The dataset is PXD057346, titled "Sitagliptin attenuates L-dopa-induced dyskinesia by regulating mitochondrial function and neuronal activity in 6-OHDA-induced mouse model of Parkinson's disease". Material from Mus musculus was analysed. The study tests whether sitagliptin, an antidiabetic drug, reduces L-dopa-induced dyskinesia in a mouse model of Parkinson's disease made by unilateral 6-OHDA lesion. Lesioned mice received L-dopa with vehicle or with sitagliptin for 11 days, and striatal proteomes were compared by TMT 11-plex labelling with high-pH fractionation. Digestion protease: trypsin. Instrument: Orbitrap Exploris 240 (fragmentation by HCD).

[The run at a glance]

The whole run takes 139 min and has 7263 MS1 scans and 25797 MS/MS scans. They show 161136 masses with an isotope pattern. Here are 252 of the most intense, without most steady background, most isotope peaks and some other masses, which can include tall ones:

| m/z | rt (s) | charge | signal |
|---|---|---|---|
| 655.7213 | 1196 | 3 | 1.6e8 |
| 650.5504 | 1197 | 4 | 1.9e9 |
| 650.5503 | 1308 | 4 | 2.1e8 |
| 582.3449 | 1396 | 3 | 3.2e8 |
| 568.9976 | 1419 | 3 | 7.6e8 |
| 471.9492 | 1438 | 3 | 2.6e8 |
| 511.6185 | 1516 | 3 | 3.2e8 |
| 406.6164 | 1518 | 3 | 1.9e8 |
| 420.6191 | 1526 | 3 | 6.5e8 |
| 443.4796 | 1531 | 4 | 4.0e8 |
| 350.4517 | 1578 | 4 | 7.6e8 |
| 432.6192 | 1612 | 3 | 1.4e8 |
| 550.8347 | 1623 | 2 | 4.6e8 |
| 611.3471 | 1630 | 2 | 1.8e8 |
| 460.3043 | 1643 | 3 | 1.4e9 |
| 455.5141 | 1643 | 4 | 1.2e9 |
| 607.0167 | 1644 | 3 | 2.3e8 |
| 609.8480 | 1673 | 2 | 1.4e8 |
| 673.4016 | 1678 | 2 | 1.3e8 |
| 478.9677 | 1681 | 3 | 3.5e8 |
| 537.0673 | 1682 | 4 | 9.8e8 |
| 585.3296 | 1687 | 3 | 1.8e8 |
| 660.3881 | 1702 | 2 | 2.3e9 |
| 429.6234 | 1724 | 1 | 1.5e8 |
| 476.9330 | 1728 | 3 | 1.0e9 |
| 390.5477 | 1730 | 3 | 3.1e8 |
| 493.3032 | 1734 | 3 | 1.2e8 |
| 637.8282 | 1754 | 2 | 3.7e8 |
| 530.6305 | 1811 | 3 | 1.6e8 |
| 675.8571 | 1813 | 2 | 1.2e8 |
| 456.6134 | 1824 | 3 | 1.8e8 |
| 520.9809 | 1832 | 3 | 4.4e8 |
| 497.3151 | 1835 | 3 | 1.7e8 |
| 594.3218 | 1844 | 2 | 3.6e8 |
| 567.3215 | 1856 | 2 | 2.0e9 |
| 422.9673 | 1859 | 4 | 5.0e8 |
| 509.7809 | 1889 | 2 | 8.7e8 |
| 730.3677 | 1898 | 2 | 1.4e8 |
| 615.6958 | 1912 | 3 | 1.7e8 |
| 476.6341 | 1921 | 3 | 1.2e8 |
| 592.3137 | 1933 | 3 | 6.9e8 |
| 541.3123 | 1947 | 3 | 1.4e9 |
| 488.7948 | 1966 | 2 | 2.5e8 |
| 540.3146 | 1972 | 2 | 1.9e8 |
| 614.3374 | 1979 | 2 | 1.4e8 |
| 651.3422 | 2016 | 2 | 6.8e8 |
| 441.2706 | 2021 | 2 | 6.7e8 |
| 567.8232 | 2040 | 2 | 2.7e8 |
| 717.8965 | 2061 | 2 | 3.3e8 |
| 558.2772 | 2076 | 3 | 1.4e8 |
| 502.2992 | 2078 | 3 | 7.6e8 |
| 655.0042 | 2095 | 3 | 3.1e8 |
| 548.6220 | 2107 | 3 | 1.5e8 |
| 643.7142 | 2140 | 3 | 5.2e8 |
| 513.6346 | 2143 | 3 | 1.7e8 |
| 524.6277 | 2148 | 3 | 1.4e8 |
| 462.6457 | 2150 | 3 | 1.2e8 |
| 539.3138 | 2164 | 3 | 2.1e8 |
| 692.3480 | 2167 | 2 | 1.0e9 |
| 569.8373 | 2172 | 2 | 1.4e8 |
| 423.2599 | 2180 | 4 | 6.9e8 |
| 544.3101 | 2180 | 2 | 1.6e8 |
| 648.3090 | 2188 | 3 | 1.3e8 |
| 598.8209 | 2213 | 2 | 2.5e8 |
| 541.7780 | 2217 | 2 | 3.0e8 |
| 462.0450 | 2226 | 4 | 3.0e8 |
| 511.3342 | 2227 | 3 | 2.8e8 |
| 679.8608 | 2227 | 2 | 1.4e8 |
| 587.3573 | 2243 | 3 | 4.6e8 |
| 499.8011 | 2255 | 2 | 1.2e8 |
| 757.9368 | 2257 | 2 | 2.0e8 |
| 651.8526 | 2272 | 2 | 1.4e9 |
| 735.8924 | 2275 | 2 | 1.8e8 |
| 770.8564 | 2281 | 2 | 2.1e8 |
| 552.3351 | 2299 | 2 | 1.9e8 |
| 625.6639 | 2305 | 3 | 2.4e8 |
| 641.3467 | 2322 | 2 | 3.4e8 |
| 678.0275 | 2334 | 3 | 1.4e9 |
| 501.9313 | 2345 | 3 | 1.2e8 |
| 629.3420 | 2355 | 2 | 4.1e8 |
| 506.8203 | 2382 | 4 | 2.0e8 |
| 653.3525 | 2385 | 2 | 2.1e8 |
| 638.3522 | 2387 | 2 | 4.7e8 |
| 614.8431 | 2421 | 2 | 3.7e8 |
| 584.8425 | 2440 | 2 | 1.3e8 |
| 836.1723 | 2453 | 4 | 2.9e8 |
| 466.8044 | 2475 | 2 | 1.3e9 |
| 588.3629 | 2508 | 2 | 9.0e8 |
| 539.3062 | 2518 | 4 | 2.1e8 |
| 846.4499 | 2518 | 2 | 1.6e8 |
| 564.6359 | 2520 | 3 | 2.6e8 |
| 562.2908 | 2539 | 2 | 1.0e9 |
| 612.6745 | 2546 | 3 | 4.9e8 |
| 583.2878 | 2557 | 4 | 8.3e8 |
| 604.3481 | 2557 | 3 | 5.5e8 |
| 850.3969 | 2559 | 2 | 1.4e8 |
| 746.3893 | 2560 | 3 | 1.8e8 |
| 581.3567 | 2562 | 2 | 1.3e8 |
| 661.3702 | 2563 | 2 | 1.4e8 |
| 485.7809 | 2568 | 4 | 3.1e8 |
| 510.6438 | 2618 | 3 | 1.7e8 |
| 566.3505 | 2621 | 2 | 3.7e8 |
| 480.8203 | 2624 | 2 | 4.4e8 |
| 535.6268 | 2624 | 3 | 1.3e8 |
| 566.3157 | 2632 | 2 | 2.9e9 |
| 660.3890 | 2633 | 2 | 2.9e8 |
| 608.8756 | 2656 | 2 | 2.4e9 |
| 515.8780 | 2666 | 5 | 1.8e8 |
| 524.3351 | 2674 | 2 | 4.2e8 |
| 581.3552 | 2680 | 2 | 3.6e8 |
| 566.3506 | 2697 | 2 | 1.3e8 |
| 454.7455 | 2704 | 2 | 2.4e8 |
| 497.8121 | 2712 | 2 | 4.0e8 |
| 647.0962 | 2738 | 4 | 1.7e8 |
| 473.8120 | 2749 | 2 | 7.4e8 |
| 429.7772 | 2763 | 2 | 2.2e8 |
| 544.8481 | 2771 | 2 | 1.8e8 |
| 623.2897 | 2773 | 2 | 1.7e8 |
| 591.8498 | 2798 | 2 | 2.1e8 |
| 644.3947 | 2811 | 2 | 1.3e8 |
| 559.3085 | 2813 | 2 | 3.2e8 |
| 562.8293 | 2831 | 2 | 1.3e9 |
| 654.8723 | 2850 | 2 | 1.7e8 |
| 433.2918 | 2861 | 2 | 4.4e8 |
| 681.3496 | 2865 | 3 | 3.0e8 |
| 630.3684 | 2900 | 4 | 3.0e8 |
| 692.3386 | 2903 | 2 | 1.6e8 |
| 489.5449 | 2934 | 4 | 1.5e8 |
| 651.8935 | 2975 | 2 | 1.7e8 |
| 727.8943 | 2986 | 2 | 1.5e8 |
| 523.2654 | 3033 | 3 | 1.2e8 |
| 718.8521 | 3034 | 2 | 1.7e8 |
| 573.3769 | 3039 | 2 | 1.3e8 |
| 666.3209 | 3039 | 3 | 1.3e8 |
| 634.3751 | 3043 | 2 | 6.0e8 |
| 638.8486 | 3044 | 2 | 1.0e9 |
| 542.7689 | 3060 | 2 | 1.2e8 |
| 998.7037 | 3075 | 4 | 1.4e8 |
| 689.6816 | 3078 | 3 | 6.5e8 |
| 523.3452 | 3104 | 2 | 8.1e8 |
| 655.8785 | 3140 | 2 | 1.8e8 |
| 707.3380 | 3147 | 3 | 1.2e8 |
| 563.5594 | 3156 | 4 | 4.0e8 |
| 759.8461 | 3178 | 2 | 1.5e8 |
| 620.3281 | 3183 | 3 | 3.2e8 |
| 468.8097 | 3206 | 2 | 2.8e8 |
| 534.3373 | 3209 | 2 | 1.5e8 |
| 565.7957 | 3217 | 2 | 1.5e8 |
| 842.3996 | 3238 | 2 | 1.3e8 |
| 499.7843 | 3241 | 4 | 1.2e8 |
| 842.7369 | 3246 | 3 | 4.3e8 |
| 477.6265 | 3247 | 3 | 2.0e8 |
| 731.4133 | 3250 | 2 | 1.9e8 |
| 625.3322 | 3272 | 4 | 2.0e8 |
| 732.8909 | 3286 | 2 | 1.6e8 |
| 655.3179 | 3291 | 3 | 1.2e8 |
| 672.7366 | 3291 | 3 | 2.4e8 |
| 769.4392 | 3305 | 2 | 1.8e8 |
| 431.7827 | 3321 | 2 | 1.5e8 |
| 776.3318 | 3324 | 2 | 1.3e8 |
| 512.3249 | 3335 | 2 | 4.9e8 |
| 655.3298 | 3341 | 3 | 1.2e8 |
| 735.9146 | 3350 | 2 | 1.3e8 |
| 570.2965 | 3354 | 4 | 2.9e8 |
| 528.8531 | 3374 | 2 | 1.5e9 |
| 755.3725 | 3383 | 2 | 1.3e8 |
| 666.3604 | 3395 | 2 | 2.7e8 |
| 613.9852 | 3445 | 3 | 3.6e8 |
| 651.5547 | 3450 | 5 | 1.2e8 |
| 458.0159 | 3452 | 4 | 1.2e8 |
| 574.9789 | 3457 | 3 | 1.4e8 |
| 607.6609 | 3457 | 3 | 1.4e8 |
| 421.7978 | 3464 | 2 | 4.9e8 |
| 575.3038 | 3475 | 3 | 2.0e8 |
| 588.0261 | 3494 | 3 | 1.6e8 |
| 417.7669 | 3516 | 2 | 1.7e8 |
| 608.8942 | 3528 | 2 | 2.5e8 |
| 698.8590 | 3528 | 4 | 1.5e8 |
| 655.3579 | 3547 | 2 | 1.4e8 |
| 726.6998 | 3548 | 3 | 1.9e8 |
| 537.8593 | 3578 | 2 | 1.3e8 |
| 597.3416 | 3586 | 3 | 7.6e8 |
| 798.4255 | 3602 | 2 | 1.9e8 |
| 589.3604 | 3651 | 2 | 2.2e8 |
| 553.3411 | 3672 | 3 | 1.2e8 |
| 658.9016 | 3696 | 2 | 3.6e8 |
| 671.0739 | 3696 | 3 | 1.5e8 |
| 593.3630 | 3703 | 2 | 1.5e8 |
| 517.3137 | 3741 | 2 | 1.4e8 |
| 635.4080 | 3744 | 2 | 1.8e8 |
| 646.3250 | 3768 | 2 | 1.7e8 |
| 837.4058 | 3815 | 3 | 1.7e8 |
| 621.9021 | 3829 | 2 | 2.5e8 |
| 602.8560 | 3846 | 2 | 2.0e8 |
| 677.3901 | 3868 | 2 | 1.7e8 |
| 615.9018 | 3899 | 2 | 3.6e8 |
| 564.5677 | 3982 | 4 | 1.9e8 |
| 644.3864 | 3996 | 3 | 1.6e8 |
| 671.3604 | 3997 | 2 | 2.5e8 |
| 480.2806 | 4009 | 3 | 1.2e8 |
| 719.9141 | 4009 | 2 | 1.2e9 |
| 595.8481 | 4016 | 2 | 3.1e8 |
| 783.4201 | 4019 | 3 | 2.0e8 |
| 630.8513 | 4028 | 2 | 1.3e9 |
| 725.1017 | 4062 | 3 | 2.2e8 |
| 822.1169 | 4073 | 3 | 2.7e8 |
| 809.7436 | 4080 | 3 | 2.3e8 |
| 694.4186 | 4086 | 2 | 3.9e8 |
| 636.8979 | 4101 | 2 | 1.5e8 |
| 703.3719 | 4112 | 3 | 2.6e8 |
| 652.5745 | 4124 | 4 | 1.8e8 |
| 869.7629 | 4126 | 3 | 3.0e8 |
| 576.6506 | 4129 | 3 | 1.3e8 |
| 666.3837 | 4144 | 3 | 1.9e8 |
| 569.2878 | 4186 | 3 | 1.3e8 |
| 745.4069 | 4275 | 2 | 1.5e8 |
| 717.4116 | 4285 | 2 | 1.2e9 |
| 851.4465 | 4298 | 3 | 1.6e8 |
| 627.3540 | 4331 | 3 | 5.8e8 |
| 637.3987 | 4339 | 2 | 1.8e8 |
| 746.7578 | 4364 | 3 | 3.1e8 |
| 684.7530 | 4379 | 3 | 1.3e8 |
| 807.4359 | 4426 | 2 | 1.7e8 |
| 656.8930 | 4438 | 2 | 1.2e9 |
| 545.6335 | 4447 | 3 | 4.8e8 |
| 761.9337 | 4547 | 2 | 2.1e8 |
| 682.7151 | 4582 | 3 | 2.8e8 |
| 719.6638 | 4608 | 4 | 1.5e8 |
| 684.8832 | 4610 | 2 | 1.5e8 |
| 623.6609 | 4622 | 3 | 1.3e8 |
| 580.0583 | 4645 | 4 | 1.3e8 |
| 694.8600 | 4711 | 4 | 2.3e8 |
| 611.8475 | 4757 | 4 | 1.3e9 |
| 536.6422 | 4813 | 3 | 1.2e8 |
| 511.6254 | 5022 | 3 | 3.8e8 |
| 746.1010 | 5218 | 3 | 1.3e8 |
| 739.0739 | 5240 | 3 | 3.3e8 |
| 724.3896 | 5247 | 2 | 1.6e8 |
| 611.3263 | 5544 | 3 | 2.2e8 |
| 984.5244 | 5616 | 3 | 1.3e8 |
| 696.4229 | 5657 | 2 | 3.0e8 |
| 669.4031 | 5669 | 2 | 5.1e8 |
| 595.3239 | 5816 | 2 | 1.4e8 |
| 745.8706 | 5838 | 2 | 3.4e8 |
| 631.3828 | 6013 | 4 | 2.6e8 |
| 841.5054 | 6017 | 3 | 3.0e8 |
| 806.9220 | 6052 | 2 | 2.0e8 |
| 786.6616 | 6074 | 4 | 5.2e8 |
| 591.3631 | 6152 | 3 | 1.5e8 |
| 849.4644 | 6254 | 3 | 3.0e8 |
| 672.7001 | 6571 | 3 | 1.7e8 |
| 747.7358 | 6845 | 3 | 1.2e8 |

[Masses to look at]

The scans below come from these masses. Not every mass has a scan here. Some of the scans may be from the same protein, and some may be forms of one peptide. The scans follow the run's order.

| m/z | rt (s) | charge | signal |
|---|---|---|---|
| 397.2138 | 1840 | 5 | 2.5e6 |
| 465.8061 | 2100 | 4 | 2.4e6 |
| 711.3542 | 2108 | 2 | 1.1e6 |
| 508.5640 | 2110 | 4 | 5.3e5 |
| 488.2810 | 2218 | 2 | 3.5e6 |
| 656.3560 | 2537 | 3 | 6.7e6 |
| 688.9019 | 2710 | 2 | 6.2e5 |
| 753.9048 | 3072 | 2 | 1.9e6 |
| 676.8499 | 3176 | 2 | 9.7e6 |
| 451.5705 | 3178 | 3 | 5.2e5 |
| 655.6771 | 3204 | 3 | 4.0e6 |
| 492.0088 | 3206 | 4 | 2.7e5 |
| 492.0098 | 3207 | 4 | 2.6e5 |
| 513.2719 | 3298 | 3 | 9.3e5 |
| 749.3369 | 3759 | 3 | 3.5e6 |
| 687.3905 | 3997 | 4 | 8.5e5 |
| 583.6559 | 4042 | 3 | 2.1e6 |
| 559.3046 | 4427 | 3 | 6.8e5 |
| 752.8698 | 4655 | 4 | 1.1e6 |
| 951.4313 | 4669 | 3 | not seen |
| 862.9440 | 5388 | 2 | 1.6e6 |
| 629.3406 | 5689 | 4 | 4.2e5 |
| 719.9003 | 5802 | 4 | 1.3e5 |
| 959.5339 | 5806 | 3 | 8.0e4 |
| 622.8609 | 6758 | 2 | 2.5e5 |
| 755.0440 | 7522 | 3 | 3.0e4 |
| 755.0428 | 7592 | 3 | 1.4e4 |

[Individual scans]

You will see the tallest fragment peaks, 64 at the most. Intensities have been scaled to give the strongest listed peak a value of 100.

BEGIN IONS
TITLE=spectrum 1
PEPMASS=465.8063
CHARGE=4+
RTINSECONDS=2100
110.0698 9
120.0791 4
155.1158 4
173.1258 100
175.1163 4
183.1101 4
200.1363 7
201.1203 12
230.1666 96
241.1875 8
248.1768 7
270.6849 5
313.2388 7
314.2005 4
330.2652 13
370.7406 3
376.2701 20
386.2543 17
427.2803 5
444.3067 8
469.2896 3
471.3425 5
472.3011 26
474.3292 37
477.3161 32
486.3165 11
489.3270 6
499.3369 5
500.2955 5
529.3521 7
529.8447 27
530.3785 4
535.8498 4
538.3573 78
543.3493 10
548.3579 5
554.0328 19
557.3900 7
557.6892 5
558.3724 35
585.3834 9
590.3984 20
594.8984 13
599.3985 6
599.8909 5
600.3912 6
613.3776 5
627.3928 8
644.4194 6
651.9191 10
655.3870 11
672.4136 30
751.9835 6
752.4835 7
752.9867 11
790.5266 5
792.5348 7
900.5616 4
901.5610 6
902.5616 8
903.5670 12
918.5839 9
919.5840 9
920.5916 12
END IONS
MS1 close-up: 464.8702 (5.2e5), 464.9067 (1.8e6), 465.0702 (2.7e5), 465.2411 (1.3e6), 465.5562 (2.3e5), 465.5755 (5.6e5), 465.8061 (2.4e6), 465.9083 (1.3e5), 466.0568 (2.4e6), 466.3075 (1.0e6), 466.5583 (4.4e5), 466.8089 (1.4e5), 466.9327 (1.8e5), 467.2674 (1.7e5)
Identified fragments:
173.1258 a2
183.1101 b2-18
201.1203 b2
230.1666 tag ion
270.6849 b3-18^2
376.2701 y1
444.3067 int K[+229.1629]N-28
471.3425 int IK[+229.1629]
472.3011 int K[+229.1629]N
474.3292 y4^2
477.3161 y2
486.3165 int QK[+229.1629]
529.3521 y5-18^2
529.8447 y5-17^2
530.3785 a3
538.3573 y5^2
554.0328 y8^3
558.3724 b3
585.3834 int IK[+229.1629]N
590.3984 y3
594.8984 y6^2
599.3985 int IQK[+229.1629]
627.3928 b7-17^2
644.4194 a4
651.9191 y7^2
655.3870 b4-17
672.4136 b4
Likeliest peptide: SIK[+229.1629]NIQK[+229.1629]ITK[+229.1629]
Est. probability: 0.99
From: ATP synthase F(1) complex subunit gamma, mitochondrial (Atp5f1c, Q91VR2)

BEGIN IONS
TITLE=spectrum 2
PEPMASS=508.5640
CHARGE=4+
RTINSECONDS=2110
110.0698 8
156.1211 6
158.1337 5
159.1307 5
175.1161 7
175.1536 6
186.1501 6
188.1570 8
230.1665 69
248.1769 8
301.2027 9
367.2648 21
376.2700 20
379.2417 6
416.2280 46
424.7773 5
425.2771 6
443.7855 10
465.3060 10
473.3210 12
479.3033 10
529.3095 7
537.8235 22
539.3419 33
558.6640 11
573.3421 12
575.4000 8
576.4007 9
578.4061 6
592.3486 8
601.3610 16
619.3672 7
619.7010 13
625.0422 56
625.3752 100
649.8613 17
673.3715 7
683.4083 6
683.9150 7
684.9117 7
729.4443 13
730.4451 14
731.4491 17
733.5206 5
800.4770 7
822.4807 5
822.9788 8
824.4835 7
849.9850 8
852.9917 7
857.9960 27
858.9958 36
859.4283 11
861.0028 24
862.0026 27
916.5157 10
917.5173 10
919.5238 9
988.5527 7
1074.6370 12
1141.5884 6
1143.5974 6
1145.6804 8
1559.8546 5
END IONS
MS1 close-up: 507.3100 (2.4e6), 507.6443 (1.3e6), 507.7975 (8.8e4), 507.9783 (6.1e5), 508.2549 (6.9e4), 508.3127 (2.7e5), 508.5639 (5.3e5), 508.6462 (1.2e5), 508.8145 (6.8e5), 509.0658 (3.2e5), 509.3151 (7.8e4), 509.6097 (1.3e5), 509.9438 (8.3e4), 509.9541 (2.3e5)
Identified fragments:
230.1665 tag ion
301.2027 b1
367.2648 y2^2
376.2700 y1
416.2280 b2
424.7773 y3^2
443.7855 b4^2
479.3033 b5^2
529.3095 b3
537.8235 y5^2
539.3419 y8^3
573.3421 y6^2
592.3486 b7^2
649.8613 b8^2
733.5206 y2
1074.6370 y5
1145.6804 y6
Likeliest peptide: [+229.1629]-ADIK[+229.1629]APEDK[+229.1629]K[+229.1629]
Est. probability: 0.99
From: ATP synthase F(1) complex subunit gamma, mitochondrial (Atp5f1c, Q91VR2)

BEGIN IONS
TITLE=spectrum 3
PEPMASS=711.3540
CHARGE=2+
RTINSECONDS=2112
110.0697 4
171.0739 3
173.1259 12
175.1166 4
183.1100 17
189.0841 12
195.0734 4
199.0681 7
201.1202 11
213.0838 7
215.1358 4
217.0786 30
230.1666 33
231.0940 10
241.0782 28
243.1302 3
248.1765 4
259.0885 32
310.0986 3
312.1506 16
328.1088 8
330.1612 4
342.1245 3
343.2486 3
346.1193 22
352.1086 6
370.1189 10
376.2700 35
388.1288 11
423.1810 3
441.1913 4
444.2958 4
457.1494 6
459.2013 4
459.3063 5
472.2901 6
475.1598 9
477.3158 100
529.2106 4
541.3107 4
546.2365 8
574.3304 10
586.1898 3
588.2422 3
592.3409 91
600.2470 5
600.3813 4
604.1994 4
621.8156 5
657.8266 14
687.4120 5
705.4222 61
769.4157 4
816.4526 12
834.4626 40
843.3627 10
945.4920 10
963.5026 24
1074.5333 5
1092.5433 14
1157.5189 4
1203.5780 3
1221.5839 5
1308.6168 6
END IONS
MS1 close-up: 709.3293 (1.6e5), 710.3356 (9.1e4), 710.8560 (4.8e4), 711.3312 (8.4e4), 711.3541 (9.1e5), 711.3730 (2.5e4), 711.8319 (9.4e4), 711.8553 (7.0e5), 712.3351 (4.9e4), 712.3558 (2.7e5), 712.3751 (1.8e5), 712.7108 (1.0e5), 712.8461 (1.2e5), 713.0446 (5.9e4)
Identified fragments:
173.1259 a2
183.1100 b2-18
189.0841 int SE-28
199.0681 int SE-18
201.1202 b2
215.1358 int EL-28
217.0786 int SE
230.1666 tag ion
231.0940 int EE-28
241.0782 int EE-18
243.1302 int EL
259.0885 int EE
312.1506 b3-18
328.1088 int SEE-18
330.1612 b3
346.1193 int SEE
370.1189 int EEE-18
376.2700 y1
388.1288 int EEE
441.1913 b4-18
459.2013 b4
459.3063 y2-18
475.1598 int SEEE
477.3158 y2
574.3304 y3-18
588.2422 b5
592.3409 y3
687.4120 y4-18
705.4222 y4
816.4526 y5-18
834.4626 y5
945.4920 y6-18
963.5026 y6
1074.5333 y7-18
1092.5433 y7
1203.5780 y8-18
1221.5839 y8
1308.6168 y9
Likeliest peptide: ISEEEELDTK[+229.1629]
Est. probability: 0.99
From: Astrocytic phosphoprotein PEA-15 (Pea15, Q62048)

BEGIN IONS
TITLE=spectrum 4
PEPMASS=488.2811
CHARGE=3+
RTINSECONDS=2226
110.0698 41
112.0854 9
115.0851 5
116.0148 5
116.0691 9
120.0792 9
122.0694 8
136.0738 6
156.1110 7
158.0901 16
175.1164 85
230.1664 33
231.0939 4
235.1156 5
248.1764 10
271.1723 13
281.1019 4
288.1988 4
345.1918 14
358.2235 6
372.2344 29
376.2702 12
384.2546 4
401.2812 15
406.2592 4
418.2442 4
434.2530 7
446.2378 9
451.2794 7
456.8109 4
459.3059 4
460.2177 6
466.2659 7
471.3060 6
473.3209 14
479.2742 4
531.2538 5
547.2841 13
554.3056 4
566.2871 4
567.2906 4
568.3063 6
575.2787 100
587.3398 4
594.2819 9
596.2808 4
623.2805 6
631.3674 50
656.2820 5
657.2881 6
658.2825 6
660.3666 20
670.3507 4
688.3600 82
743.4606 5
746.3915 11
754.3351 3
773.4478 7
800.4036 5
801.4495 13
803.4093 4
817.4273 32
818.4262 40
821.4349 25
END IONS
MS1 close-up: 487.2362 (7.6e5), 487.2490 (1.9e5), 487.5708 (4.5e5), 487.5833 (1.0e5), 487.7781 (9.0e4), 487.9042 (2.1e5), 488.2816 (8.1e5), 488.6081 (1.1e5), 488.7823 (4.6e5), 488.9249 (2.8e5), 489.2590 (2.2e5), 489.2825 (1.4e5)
Identified fragments: no ion series assigned
Likeliest peptide: unidentified

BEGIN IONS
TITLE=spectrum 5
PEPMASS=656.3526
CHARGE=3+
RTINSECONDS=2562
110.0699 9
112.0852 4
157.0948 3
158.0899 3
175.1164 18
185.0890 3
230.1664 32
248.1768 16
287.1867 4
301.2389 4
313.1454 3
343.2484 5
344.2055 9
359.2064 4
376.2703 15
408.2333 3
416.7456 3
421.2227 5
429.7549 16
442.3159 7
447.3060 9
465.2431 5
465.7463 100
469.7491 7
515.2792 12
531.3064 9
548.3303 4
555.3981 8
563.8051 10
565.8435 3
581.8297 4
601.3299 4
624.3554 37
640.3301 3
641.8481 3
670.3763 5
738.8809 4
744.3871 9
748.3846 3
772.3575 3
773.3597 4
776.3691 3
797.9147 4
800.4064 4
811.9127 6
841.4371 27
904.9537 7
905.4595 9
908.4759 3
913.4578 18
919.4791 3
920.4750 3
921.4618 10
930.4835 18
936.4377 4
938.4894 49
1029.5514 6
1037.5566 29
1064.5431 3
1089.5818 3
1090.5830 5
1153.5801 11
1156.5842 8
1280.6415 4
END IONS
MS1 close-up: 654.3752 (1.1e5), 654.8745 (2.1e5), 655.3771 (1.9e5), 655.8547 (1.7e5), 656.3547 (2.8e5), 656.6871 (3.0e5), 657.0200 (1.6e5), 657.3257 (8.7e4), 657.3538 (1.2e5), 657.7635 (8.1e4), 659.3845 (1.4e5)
Identified fragments:
112.0852 imm. R-17
157.0948 int PS-28
158.0899 y1-17
175.1164 y1
185.0890 int PS
230.1664 tag ion
287.1867 b1
313.1454 int PSQ
344.2055 b4^2
408.2333 b5^2
421.2227 y8^2
465.7463 b6^2
469.7491 y9^2
515.2792 b7^2
531.3064 b3
563.8051 b8^2
640.3301 y6-17
670.3763 b4-17
738.8809 b12-18^2
744.3871 y7
811.9127 b13^2
841.4371 y8
913.4578 b6-17
920.4750 y9-18
921.4618 y9-17
930.4835 b6
938.4894 y9
1029.5514 b7
1037.5566 y10
1280.6415 y12
Likeliest peptide: [+229.1629]-GPFRQDVPPSPSQVAR
Est. probability: 0.99
From: Partitioning defective 3 homolog (Pard3, Q99NH2)

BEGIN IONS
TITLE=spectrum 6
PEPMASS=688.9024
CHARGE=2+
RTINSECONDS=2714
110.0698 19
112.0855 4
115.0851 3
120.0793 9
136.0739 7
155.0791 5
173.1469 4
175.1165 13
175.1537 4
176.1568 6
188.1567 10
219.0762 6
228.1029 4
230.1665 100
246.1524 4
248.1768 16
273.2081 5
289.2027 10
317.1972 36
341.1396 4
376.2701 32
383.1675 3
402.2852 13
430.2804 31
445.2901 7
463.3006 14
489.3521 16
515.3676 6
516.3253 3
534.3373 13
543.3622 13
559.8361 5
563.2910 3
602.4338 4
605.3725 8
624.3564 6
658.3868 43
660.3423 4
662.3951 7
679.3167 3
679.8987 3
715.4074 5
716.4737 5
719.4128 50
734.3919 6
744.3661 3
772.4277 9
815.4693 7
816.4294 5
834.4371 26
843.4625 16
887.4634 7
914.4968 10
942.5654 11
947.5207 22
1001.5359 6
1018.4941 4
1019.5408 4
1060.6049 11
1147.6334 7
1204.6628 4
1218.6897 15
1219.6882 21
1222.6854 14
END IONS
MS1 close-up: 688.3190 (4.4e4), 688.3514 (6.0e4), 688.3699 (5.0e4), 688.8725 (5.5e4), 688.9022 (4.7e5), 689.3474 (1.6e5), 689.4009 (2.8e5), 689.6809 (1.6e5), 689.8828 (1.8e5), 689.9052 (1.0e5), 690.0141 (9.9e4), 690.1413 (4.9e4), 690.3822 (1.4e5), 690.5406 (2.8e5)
Identified fragments:
230.1665 tag ion
289.2027 a1
317.1972 b1
376.2701 y1
402.2852 a2
430.2804 b2
445.2901 y2-18
463.3006 y2
515.3676 a3
516.3253 y3-18
534.3373 y3
543.3622 b3
605.3725 y4
658.3868 b4
662.3951 y5
679.8987 p-18^2
715.4074 b5
719.4128 y6
772.4277 b6
815.4693 a7
816.4294 y7-18
834.4371 y7
843.4625 b7
914.4968 b8
947.5207 y8
1001.5359 b9
1060.6049 y9
Likeliest peptide: [+229.1629]-SIIN[+0.9840]GGAASK[+229.1629]
Est. probability: 0.99
From: Partitioning defective 3 homolog (Pard3, Q99NH2)

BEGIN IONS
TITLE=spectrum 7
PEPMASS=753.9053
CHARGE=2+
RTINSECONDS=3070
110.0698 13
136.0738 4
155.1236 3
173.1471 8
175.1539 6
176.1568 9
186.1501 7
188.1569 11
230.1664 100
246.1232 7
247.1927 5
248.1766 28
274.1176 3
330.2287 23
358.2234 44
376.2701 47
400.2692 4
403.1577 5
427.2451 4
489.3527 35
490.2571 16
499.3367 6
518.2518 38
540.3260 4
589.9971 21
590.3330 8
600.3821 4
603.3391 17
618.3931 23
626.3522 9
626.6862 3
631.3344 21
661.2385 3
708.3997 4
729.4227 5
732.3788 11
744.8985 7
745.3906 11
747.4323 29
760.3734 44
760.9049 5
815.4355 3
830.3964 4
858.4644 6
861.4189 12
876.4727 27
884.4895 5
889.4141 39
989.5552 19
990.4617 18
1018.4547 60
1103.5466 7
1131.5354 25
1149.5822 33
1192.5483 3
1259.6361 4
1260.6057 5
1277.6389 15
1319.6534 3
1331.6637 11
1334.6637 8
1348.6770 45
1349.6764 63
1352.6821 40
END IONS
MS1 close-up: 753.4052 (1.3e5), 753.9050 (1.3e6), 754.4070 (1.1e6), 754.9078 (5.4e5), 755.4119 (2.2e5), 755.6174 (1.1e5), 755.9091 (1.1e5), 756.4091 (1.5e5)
Identified fragments:
230.1664 tag ion
246.1232 int C[+57.0215]L-28
274.1176 int C[+57.0215]L
330.2287 a1
358.2234 b1
376.2701 y1
403.1577 int C[+57.0215]LE
489.3527 y2
490.2571 a2
518.2518 b2
600.3821 y3-18
603.3391 a3
618.3931 y3
631.3344 b3
729.4227 y4-18
732.3788 a4
744.8985 p-18^2
745.3906 p-17^2
747.4323 y4
760.3734 b4
858.4644 y5-18
861.4189 a5
876.4727 y5
889.4141 b5
989.5552 y6
990.4617 a6
1018.4547 b6
1103.5466 a7
1131.5354 b7
1149.5822 y7
Likeliest peptide: [+229.1629]-QC[+57.0215]LEEELK[+229.1629]
Est. probability: 0.99
From: Rho guanine nucleotide exchange factor 6 (Arhgef6, Q8K4I3)

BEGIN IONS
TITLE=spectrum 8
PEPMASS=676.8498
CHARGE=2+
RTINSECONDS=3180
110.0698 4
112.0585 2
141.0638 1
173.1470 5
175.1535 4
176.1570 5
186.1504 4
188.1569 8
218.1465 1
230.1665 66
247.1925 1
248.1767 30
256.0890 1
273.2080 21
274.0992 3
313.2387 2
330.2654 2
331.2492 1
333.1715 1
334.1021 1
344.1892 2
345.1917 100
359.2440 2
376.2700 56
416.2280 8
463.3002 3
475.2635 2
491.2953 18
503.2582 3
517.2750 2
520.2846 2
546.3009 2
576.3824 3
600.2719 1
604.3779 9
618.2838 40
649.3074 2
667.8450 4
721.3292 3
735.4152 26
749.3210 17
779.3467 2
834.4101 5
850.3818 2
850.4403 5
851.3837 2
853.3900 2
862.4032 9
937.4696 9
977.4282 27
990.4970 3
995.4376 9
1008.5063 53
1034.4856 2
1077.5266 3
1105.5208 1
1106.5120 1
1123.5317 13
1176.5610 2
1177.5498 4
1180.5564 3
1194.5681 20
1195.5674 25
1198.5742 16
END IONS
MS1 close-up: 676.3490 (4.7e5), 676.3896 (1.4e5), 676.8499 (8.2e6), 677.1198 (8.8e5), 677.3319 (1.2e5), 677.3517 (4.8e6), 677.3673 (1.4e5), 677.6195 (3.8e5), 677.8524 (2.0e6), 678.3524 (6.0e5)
Identified fragments:
230.1665 tag ion
256.0890 int ASD-18
274.0992 int ASD
334.1021 int SDM
345.1917 b1
359.2440 y1-17
376.2700 y1
416.2280 b2
475.2635 a3
491.2953 y2
503.2582 b3
600.2719 b4-18
604.3779 y3
618.2838 b4
667.8450 p-18^2
721.3292 a5
735.4152 y4
749.3210 b5
834.4101 a6
850.4403 y5
862.4032 b6
937.4696 y6
977.4282 b7
990.4970 y7-18
1008.5063 y7
Likeliest peptide: [+229.1629]-N[+0.9840]ASDMIDK[+229.1629]
Est. probability: 0.99
From: ATP synthase F(1) complex subunit gamma, mitochondrial (Atp5f1c, Q91VR2)

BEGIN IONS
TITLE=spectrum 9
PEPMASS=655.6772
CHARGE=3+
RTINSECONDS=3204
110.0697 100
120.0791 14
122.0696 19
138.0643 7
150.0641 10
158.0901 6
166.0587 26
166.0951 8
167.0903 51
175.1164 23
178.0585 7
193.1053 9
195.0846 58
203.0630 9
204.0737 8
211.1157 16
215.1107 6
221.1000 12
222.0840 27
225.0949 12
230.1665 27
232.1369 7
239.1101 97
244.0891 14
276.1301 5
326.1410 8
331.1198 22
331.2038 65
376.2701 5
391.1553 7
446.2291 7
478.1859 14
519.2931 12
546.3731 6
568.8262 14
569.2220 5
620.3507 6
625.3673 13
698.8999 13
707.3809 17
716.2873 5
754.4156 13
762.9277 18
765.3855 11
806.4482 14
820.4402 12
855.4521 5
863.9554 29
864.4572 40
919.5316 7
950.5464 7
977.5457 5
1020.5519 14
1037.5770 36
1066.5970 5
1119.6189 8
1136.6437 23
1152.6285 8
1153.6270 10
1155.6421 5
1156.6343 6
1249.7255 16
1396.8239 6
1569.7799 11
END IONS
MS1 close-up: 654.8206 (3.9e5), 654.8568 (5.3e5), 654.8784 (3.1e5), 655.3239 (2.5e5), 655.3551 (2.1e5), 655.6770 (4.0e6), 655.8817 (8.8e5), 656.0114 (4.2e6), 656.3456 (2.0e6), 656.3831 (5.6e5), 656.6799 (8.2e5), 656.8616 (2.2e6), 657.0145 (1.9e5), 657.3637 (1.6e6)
Identified fragments:
110.0697 imm. H
120.0791 imm. F
158.0901 y1-17
175.1164 y1
203.0630 int SD
211.1157 a2
215.1107 y2-17
221.1000 b2-18
225.0949 int HS
230.1665 tag ion
232.1369 y2
239.1101 b2
244.0891 int DQ
276.1301 int QF
326.1410 b3
331.1198 int SDQ
331.2038 y3
391.1553 int DQF
446.2291 y4
478.1859 int SDQF
519.2931 y7^2
568.8262 y8^2
569.2220 b5
620.3507 int FK[+229.1629]D
625.3673 y9^2
698.8999 y10^2
707.3809 int SFK[+229.1629]D
716.2873 b6
754.4156 y11-17^2
762.9277 y11^2
820.4402 y12^2
863.9554 y13^2
864.4572 y13^2 iso1
950.5464 y6
1020.5519 y7-17
1037.5770 y7
1119.6189 y8-17
1136.6437 y8
1249.7255 y9
Likeliest peptide: THSDQFLVSFK[+229.1629]DVGR
Est. probability: 0.99
From: ATP synthase F(1) complex subunit gamma, mitochondrial (Atp5f1c, Q91VR2)

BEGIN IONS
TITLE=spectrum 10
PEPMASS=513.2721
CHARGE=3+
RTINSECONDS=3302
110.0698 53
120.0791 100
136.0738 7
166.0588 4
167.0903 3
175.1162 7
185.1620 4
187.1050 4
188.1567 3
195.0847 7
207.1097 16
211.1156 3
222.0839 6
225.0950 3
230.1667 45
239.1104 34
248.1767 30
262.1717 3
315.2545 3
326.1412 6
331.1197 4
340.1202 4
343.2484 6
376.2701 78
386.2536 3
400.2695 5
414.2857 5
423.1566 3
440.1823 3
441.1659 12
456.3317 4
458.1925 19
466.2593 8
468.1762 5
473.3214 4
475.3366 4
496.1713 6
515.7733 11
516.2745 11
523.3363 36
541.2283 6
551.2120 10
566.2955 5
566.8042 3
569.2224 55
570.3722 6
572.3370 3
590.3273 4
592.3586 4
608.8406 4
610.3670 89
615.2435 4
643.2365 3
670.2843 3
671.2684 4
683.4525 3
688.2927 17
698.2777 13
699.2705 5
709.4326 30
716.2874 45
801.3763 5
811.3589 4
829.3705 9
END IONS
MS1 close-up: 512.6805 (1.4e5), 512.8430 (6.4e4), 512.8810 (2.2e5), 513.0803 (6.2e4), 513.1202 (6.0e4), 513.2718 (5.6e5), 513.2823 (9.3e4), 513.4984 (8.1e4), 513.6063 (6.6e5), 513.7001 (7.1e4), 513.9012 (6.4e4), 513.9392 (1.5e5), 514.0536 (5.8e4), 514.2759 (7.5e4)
Compared with scan 9, this peptide measures about 427.22 Da lighter. The peaks in common include that scan's b2, b3, b5 and b6. Moved by the same mass: that scan's y6 to 523.3363 (y2 here), y7 to 610.3670 (y3 here), y8 to 709.4326 (y4 here).
Identified fragments:
110.0698 imm. H
120.0791 imm. F
187.1050 int VS
211.1156 a2
225.0950 int HS
230.1667 tag ion
239.1104 b2
262.1717 y2^2
326.1412 b3
331.1197 int SDQ
340.1202 int HSD
376.2701 y1
423.1566 b4-18
441.1659 b4
468.1762 int HSDQ
523.3363 y2
541.2283 a5
551.2120 b5-18
569.2224 b5
592.3586 y3-18
610.3670 y3
688.2927 a6
698.2777 b6-18
709.4326 y4
716.2874 b6
801.3763 a7
811.3589 b7-18
829.3705 b7
Likeliest peptide: THSDQFLVSFK[+229.1629]
Est. probability: 0.99
From: ATP synthase F(1) complex subunit gamma, mitochondrial (Atp5f1c, Q91VR2)

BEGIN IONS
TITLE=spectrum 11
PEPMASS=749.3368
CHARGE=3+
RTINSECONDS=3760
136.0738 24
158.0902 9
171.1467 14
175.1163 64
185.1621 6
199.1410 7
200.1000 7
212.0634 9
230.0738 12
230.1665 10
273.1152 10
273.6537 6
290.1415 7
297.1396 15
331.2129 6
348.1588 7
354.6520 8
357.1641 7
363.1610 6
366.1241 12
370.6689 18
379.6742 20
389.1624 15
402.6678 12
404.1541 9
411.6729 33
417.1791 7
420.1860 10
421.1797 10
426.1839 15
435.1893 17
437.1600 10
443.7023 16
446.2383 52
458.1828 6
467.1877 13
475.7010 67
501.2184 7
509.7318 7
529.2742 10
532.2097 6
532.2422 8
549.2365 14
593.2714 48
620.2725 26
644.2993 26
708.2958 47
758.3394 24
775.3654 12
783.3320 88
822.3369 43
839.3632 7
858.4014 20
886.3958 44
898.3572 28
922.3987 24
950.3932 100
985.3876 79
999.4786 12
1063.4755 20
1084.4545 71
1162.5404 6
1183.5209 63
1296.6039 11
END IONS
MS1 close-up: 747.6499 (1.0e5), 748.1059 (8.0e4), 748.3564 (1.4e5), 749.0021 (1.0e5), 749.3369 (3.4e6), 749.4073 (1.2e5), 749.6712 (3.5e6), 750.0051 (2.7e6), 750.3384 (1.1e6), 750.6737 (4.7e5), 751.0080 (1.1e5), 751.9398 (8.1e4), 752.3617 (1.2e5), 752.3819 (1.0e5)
Identified fragments:
136.0738 imm. Y
158.0902 y1-17
171.1467 int VV-28
175.1163 y1
199.1410 int VV
200.1000 int AQ
230.0738 int DN
230.1665 tag ion
273.1152 y2-17
290.1415 y2
331.2129 b1
363.1610 int YAQ
366.1241 int SDY
404.1541 y3-17
421.1797 y3
437.1600 int SDYA
446.2383 b2
529.2742 b3-64
532.2097 y4-17
549.2365 y4
593.2714 b3
620.2725 y5
644.2993 b4-64
708.2958 b4
758.3394 b5-64
783.3320 y6
822.3369 b5
886.3958 b6-64
898.3572 y7
922.3987 a6
950.3932 b6
985.3876 y8
999.4786 b7-64
1063.4755 b7
1084.4545 y9
1162.5404 b8
1183.5209 y10
1296.6039 y11
Likeliest peptide: [+229.1629]-TDM[+15.9949]DNQIVVSDYAQMDR
Est. probability: 0.99
From: T-complex protein 1 subunit delta (Cct4, P80315)

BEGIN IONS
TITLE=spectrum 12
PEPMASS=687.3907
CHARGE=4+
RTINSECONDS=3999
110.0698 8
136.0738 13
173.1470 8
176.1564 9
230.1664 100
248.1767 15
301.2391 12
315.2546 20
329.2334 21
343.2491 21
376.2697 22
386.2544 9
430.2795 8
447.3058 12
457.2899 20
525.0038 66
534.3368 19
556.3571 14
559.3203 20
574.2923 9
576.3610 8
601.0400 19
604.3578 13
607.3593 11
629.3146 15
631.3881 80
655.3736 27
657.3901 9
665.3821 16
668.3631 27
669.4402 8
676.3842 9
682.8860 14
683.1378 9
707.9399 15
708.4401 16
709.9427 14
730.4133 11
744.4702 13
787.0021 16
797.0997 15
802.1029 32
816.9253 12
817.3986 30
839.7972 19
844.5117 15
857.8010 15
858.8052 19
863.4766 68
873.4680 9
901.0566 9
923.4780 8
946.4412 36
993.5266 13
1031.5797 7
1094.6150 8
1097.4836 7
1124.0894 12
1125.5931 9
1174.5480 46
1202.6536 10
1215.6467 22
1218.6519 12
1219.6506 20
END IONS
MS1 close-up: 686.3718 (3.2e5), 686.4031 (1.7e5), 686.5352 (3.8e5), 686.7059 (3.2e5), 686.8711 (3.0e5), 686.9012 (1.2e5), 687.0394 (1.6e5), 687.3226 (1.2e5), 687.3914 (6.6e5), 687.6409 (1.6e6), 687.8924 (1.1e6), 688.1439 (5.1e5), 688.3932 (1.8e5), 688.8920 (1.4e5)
Identified fragments:
230.1664 tag ion
315.2546 a1
343.2491 b1
376.2697 y1
430.2795 b2
447.3058 y2
525.0038 y10^3
534.3368 y3
559.3203 b3
601.0400 y12^3
631.3881 y4
668.3631 b13^3
682.8860 p-18^4
683.1378 p-17^4
744.4702 y5
787.0021 y10^2
802.1029 y17^3
816.9253 b10^2
817.3986 b5
844.5117 y11^2
873.4680 b11^2
901.0566 y12^2
946.4412 b6
993.5266 b13-17^2
1094.6150 y15^2
1174.5480 b8
1202.6536 y17^2
Likeliest peptide: [+229.1629]-ISEEEELDTK[+229.1629]LTRIPSAK[+229.1629]
Est. probability: 0.99
From: Astrocytic phosphoprotein PEA-15 (Pea15, Q62048)

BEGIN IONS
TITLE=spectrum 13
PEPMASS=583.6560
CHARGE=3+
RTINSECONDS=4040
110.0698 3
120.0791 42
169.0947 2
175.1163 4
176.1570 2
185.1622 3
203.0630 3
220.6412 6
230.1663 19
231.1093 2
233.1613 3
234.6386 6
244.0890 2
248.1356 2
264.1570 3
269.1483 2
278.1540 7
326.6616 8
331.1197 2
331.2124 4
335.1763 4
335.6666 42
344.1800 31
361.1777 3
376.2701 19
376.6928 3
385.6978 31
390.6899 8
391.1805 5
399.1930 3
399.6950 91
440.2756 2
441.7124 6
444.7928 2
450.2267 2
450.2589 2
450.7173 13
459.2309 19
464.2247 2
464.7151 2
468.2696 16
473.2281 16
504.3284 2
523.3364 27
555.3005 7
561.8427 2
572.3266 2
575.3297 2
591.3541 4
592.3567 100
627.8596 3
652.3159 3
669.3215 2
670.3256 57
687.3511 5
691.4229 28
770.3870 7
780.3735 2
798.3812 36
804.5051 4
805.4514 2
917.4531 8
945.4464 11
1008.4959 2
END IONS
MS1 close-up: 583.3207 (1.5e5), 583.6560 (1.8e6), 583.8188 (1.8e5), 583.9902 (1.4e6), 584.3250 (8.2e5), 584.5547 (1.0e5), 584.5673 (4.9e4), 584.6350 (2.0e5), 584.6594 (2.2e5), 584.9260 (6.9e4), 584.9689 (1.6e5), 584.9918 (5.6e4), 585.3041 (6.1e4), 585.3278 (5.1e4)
Identified fragments:
110.0698 imm. H
120.0791 imm. F
169.0947 int VS[-18.0106]
203.0630 int SD
230.1663 tag ion
234.6386 b2^2
244.0890 int DQ
269.1483 b3-18^2
278.1540 b3^2
326.6616 b4-18^2
331.1197 int SDQ
331.2124 b1
335.6666 b4^2
376.2701 y1
390.6899 b5-18^2
391.1805 b5-17^2
399.6950 b5^2
440.2756 a2
450.2589 b2-18
464.2247 b6-18^2
464.7151 b6-17^2
468.2696 b2
473.2281 b6^2
523.3364 y2
555.3005 b3
575.3297 y3-17
592.3567 y3
652.3159 b4-18
670.3256 b4
687.3511 b10^2
691.4229 y4
770.3870 a5
780.3735 b5-18
798.3812 b5
804.5051 y5
917.4531 a6
945.4464 b6
Likeliest peptide: [+229.1629]-THSDQFLVS[-18.0106]FK[+229.1629]
Est. probability: 0.90
From: ATP synthase F(1) complex subunit gamma, mitochondrial (Atp5f1c, Q91VR2)

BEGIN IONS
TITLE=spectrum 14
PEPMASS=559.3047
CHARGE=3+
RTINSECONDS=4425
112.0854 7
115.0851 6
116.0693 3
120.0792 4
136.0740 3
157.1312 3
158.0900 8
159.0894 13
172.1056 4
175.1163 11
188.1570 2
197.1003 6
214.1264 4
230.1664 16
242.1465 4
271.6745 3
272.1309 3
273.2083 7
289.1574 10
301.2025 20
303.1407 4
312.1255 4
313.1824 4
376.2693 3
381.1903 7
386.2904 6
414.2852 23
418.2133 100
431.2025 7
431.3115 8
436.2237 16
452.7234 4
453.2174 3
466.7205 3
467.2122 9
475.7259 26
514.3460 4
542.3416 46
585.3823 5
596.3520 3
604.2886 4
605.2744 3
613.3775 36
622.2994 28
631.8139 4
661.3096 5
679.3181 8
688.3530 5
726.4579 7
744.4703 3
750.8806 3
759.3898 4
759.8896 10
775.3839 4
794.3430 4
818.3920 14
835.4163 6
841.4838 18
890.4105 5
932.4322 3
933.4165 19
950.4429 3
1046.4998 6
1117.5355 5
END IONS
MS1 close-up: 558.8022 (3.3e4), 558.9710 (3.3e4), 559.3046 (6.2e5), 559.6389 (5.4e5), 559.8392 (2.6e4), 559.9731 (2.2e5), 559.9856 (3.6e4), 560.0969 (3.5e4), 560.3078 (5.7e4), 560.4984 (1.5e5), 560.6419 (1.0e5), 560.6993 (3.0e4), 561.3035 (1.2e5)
Identified fragments:
112.0854 imm. R-17
120.0792 imm. F
158.0900 y1-17
159.0894 imm. W
175.1163 y1
214.1264 y2-18
230.1664 tag ion
242.1465 int IQ
272.1309 y3-17
273.2083 a1
289.1574 y3
301.2025 b1
303.1407 y5-17^2
313.1824 int IQA
381.1903 y6-17^2
386.2904 a2
414.2852 b2
418.2133 y7^2
436.2237 y4
467.2122 y8-17^2
475.7259 y8^2
514.3460 a3
542.3416 b3
585.3823 a4
596.3520 b4-17
605.2744 y5-17
613.3775 b4
622.2994 y5
631.8139 y11^2
688.3530 y12^2
726.4579 b5
818.3920 y7-17
835.4163 y7
841.4838 b6
933.4165 y8-17
950.4429 y8
1046.4998 y9-17
1117.5355 y10-17
Likeliest peptide: [+229.1629]-AIQALN[+0.9840]GRWFGGR
Est. probability: 0.99
From: Poly(U)-binding-splicing factor PUF60 (Puf60, Q3UEB3)

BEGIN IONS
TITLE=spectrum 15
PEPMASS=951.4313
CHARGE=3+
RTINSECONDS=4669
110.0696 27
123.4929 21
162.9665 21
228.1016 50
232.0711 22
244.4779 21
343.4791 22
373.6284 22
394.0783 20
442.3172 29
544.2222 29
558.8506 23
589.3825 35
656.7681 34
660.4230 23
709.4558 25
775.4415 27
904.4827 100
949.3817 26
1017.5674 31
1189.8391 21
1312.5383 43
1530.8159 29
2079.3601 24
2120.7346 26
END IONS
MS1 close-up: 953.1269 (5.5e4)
Identified fragments:
110.0696 imm. H
442.3172 b2
589.3825 b3
660.4230 b4
775.4415 b5
904.4827 b6
949.3817 y8-64
1017.5674 b7
1312.5383 y11-64
Likeliest peptide: [+229.1629]-IVFADEIAC[+57.0215]INPEHC[+57.0215]M[+15.9949]QVC[+57.0215]GSR via the M+1 peak
Est. probability: 0.85
From: Sodium/myo-inositol cotransporter (Slc5a3, Q9JKZ2)

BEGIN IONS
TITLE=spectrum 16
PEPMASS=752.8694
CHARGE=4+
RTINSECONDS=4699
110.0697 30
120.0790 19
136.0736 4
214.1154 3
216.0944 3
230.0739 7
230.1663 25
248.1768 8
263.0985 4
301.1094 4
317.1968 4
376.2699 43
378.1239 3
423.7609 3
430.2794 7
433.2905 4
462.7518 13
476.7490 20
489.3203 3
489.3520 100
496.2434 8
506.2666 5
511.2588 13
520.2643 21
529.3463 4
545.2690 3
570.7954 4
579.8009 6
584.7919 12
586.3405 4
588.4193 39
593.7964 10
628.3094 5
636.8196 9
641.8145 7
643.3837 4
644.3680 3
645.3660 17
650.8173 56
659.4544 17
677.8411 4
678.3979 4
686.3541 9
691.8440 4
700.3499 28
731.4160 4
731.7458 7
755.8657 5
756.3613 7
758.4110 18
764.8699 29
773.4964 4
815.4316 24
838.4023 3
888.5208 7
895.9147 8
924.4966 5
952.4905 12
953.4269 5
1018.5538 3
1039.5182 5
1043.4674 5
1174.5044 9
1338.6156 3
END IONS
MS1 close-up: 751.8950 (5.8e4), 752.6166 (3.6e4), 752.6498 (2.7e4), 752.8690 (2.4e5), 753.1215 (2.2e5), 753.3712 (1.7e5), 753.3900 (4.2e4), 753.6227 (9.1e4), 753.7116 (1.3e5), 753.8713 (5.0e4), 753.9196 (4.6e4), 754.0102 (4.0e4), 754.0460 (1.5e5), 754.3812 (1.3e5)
Identified fragments: no ion series assigned
Likeliest peptide: none found

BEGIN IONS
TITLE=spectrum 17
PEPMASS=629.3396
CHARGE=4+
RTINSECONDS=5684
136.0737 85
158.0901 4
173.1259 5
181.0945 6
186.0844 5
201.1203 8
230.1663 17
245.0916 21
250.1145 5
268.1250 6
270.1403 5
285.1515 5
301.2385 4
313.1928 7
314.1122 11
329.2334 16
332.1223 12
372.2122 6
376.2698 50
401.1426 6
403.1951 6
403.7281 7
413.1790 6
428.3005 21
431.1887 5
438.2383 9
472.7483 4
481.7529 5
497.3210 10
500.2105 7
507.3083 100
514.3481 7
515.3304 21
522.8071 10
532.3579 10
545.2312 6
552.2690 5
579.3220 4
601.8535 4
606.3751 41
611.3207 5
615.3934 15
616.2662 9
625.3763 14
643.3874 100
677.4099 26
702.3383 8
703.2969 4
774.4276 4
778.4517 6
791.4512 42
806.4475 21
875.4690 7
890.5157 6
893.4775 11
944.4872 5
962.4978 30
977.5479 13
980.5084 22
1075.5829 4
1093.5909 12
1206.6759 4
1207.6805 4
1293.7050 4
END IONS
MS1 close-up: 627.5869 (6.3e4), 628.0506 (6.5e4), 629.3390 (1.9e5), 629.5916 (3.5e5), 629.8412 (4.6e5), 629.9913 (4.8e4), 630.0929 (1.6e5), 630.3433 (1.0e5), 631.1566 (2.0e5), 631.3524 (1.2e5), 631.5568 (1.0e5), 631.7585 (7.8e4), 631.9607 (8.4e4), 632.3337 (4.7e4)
Identified fragments:
136.0737 imm. Y
158.0901 int NA-28
173.1259 int SL-28
186.0844 int NA
201.1203 int SL
230.1663 tag ion
245.0916 int PM[+15.9949]
285.1515 int VNA
301.2385 a1
314.1122 int SPM[+15.9949]-18
329.2334 b1
332.1223 int SPM[+15.9949]
376.2698 y1
428.3005 b2
431.1887 int PM[+15.9949]SV
497.3210 b3-18
507.3083 y2
515.3304 b3
545.2312 int PM[+15.9949]SVN
579.3220 y9-64^2
606.3751 y3
611.3207 y9^2
615.3934 a4
616.2662 int PM[+15.9949]SVNA
625.3763 b4-18
643.3874 b4
677.4099 y4
774.4276 y5-17
778.4517 a5
791.4512 y5
806.4475 b5
875.4690 b6-18
890.5157 y6
893.4775 b6
962.4978 b7-18
977.5479 y7
980.5084 b7
1075.5829 b8-18
1093.5909 b8
1206.6759 b9
1207.6805 b9 iso1
1293.7050 b10
Likeliest peptide: [+229.1629]-VVSQYSSLLSPM[+15.9949]SVNAVMK[+229.1629]
Est. probability: 0.99
From: T-complex protein 1 subunit delta (Cct4, P80315)

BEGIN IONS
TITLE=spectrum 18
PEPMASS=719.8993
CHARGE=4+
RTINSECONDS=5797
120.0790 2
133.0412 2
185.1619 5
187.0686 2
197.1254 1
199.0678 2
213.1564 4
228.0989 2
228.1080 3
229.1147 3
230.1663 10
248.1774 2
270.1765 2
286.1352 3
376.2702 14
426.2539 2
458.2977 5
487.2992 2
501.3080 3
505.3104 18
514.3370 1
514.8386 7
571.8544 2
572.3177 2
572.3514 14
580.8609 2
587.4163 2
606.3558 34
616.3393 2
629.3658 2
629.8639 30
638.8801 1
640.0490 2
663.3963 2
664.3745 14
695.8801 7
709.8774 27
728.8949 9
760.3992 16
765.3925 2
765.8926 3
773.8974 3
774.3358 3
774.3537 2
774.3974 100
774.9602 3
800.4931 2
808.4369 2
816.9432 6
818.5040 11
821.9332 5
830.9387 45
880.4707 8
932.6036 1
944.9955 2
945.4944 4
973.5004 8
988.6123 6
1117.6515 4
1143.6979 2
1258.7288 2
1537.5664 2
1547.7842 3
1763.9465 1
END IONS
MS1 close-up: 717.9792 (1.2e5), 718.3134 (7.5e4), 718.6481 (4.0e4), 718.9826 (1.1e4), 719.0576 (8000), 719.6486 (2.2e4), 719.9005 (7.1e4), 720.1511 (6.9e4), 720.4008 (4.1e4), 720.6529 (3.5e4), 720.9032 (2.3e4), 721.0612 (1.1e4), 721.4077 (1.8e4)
Identified fragments:
133.0412 imm. C(cam)
185.1619 int LV-28
187.0686 int EG
213.1564 int LV
229.1147 int ID
230.1663 tag ion
270.1765 int GLV
286.1352 int VEG
376.2702 y1
458.2977 b5^2
487.2992 y2-18
505.3104 y2
514.8386 b6^2
572.3514 b7^2
587.4163 b1
606.3558 y3
629.8639 b8^2
709.8774 b9^2
765.3925 b10-18^2
765.8926 b10-17^2
774.3974 b10^2
800.4931 y5-18
818.5040 y5
821.9332 b11-18^2
830.9387 b11^2
880.4707 b12^2
944.9955 b13^2
945.4944 b13^2 iso1
973.5004 b14^2
988.6123 y7
1117.6515 y8
1143.6979 b7
1258.7288 b8
1547.7842 b10
Likeliest peptide: [+229.1629]-K[+229.1629]LGGTIDDC[+57.0215]ELVEGLVLTQ[+0.9840]K[+229.1629]
Est. probability: 0.99
From: T-complex protein 1 subunit delta (Cct4, P80315)

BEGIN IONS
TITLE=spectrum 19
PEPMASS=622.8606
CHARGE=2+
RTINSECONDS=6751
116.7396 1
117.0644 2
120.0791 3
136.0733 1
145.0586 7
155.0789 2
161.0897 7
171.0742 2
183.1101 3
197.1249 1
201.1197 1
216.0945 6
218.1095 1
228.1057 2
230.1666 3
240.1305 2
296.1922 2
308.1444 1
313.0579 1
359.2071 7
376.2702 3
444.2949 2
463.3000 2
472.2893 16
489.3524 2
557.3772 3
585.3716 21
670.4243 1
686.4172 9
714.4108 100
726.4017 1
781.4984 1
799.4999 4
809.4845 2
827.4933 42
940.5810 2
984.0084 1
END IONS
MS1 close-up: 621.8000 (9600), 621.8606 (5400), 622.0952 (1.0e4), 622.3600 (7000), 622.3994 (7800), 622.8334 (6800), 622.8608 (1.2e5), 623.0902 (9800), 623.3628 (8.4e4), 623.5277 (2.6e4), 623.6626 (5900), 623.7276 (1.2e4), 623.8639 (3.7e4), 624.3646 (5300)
Identified fragments:
117.0644 int SG-28
145.0586 int SG
161.0897 y2
183.1101 int IS-18
201.1197 int IS
216.0945 int SGA
218.1095 y3
230.1666 tag ion
359.2071 b1
444.2949 a2
472.2893 b2
557.3772 a3
585.3716 b3
686.4172 a4
714.4108 b4
799.4999 a5
809.4845 b5-18
827.4933 b5
940.5810 b6
Likeliest peptide: [+229.1629]-ELIEIISGAA
Est. probability: 0.99
From: ATP synthase F(1) complex subunit gamma, mitochondrial (Atp5f1c, Q91VR2)

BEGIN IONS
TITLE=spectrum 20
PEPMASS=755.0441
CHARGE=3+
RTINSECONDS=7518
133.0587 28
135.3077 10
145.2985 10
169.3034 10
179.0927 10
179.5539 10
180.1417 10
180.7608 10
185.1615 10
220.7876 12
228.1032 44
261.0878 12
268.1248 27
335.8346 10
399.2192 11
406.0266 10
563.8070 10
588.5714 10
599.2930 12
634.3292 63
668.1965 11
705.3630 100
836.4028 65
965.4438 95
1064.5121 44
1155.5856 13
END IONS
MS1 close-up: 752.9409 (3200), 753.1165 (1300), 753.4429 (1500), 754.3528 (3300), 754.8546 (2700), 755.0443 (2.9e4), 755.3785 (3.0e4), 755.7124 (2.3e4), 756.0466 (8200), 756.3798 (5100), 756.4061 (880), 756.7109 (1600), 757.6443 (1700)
Identified fragments:
133.0587 y1
261.0878 int ME
399.2192 int IPST
599.2930 int PSTLAE
634.3292 b4
705.3630 b5
836.4028 b6
965.4438 b7
1064.5121 b8
Likeliest peptide: [+229.1629]-AFADAMEVIPSTLAENAGLN
Est. probability: 0.90
From: T-complex protein 1 subunit delta (Cct4, P80315)

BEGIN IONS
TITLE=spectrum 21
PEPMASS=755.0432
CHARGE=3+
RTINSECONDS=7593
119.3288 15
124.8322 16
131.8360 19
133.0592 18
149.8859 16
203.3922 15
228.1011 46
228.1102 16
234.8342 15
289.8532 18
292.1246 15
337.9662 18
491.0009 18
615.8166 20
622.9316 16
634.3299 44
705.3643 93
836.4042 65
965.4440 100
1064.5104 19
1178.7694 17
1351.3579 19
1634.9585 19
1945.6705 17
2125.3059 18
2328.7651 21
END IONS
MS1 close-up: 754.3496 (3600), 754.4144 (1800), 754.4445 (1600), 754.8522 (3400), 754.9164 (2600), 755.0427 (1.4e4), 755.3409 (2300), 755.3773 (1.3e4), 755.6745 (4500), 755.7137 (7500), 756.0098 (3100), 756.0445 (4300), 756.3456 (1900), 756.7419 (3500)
Same precursor as scan 20. Shared peaks include scan 20's b4, b5, b6, b7, b8 and y1.
Identified fragments:
133.0592 y1
634.3299 b4
705.3643 b5
836.4042 b6
965.4440 b7
1064.5104 b8
Likeliest peptide: [+229.1629]-AFADAMEVIPSTLAENAGLN
Est. probability: 0.90
From: T-complex protein 1 subunit delta (Cct4, P80315)

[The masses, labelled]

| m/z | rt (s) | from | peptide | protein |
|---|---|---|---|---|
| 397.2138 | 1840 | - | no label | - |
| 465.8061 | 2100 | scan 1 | SIK[+229.1629]NIQK[+229.1629]ITK[+229.1629] | Atp5f1c |
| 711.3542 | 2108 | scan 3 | ISEEEELDTK[+229.1629] | Pea15 |
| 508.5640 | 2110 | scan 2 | [+229.1629]-ADIK[+229.1629]APEDK[+229.1629]K[+229.1629] | Atp5f1c |
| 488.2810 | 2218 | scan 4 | no label | - |
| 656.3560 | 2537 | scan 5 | [+229.1629]-GPFRQDVPPSPSQVAR | Pard3 |
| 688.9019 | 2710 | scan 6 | [+229.1629]-SIIN[+0.9840]GGAASK[+229.1629] | Pard3 |
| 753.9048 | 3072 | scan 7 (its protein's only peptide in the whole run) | [+229.1629]-QC[+57.0215]LEEELK[+229.1629] | Arhgef6 (rests on one peptide) |
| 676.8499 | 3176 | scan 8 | [+229.1629]-N[+0.9840]ASDMIDK[+229.1629] | Atp5f1c |
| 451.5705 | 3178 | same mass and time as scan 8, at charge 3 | [+229.1629]-N[+0.9840]ASDMIDK[+229.1629] | Atp5f1c |
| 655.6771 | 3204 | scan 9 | THSDQFLVSFK[+229.1629]DVGR | Atp5f1c |
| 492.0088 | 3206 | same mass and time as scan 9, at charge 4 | THSDQFLVSFK[+229.1629]DVGR | Atp5f1c |
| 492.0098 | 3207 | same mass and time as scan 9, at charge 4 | THSDQFLVSFK[+229.1629]DVGR | Atp5f1c |
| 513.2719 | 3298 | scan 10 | THSDQFLVSFK[+229.1629] | Atp5f1c |
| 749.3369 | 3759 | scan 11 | [+229.1629]-TDM[+15.9949]DNQIVVSDYAQMDR | Cct4 |
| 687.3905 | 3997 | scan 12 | [+229.1629]-ISEEEELDTK[+229.1629]LTRIPSAK[+229.1629] | Pea15 |
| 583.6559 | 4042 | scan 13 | [+229.1629]-THSDQFLVS[-18.0106]FK[+229.1629] | Atp5f1c |
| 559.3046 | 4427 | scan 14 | [+229.1629]-AIQALN[+0.9840]GRWFGGR | Puf60 |
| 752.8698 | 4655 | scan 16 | no label | - |
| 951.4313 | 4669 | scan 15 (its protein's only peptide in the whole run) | [+229.1629]-IVFADEIAC[+57.0215]INPEHC[+57.0215]M[+15.9949]QVC[+57.0215]GSR via the M+1 peak | Slc5a3 (rests on one peptide) |
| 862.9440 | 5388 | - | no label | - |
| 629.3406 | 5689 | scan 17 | [+229.1629]-VVSQYSSLLSPM[+15.9949]SVNAVMK[+229.1629] | Cct4 |
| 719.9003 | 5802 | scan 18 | [+229.1629]-K[+229.1629]LGGTIDDC[+57.0215]ELVEGLVLTQ[+0.9840]K[+229.1629] | Cct4 |
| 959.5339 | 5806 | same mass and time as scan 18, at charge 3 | [+229.1629]-K[+229.1629]LGGTIDDC[+57.0215]ELVEGLVLTQ[+0.9840]K[+229.1629] | Cct4 |
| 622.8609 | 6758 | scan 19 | [+229.1629]-ELIEIISGAA | Atp5f1c |
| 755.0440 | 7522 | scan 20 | [+229.1629]-AFADAMEVIPSTLAENAGLN | Cct4 |
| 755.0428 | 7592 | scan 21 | [+229.1629]-AFADAMEVIPSTLAENAGLN | Cct4 |

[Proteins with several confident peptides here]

- Scans 1, 2, 8, 9, 10, 13 and 19: 6 peptides of ATP synthase F(1) complex subunit gamma, mitochondrial (Atp5f1c, Q91VR2). These scans cover residues 37-46, 80-89, 144-158, 263-270 and 286-295 of its 298 residues.
- Scans 3 and 12: 2 peptides of Astrocytic phosphoprotein PEA-15 (Pea15, Q62048). These scans cover residues 89-106 of its 130 residues.
- Scans 5 and 6: 2 peptides of Partitioning defective 3 homolog (Pard3, Q99NH2). These scans cover residues 623-632 and 1303-1318 of its 1333 residues.
- Scans 11, 17, 18, 20 and 21: 4 peptides of T-complex protein 1 subunit delta (Cct4, P80315). These scans cover residues 175-193, 213-232, 258-274 and 453-472 of its 539 residues.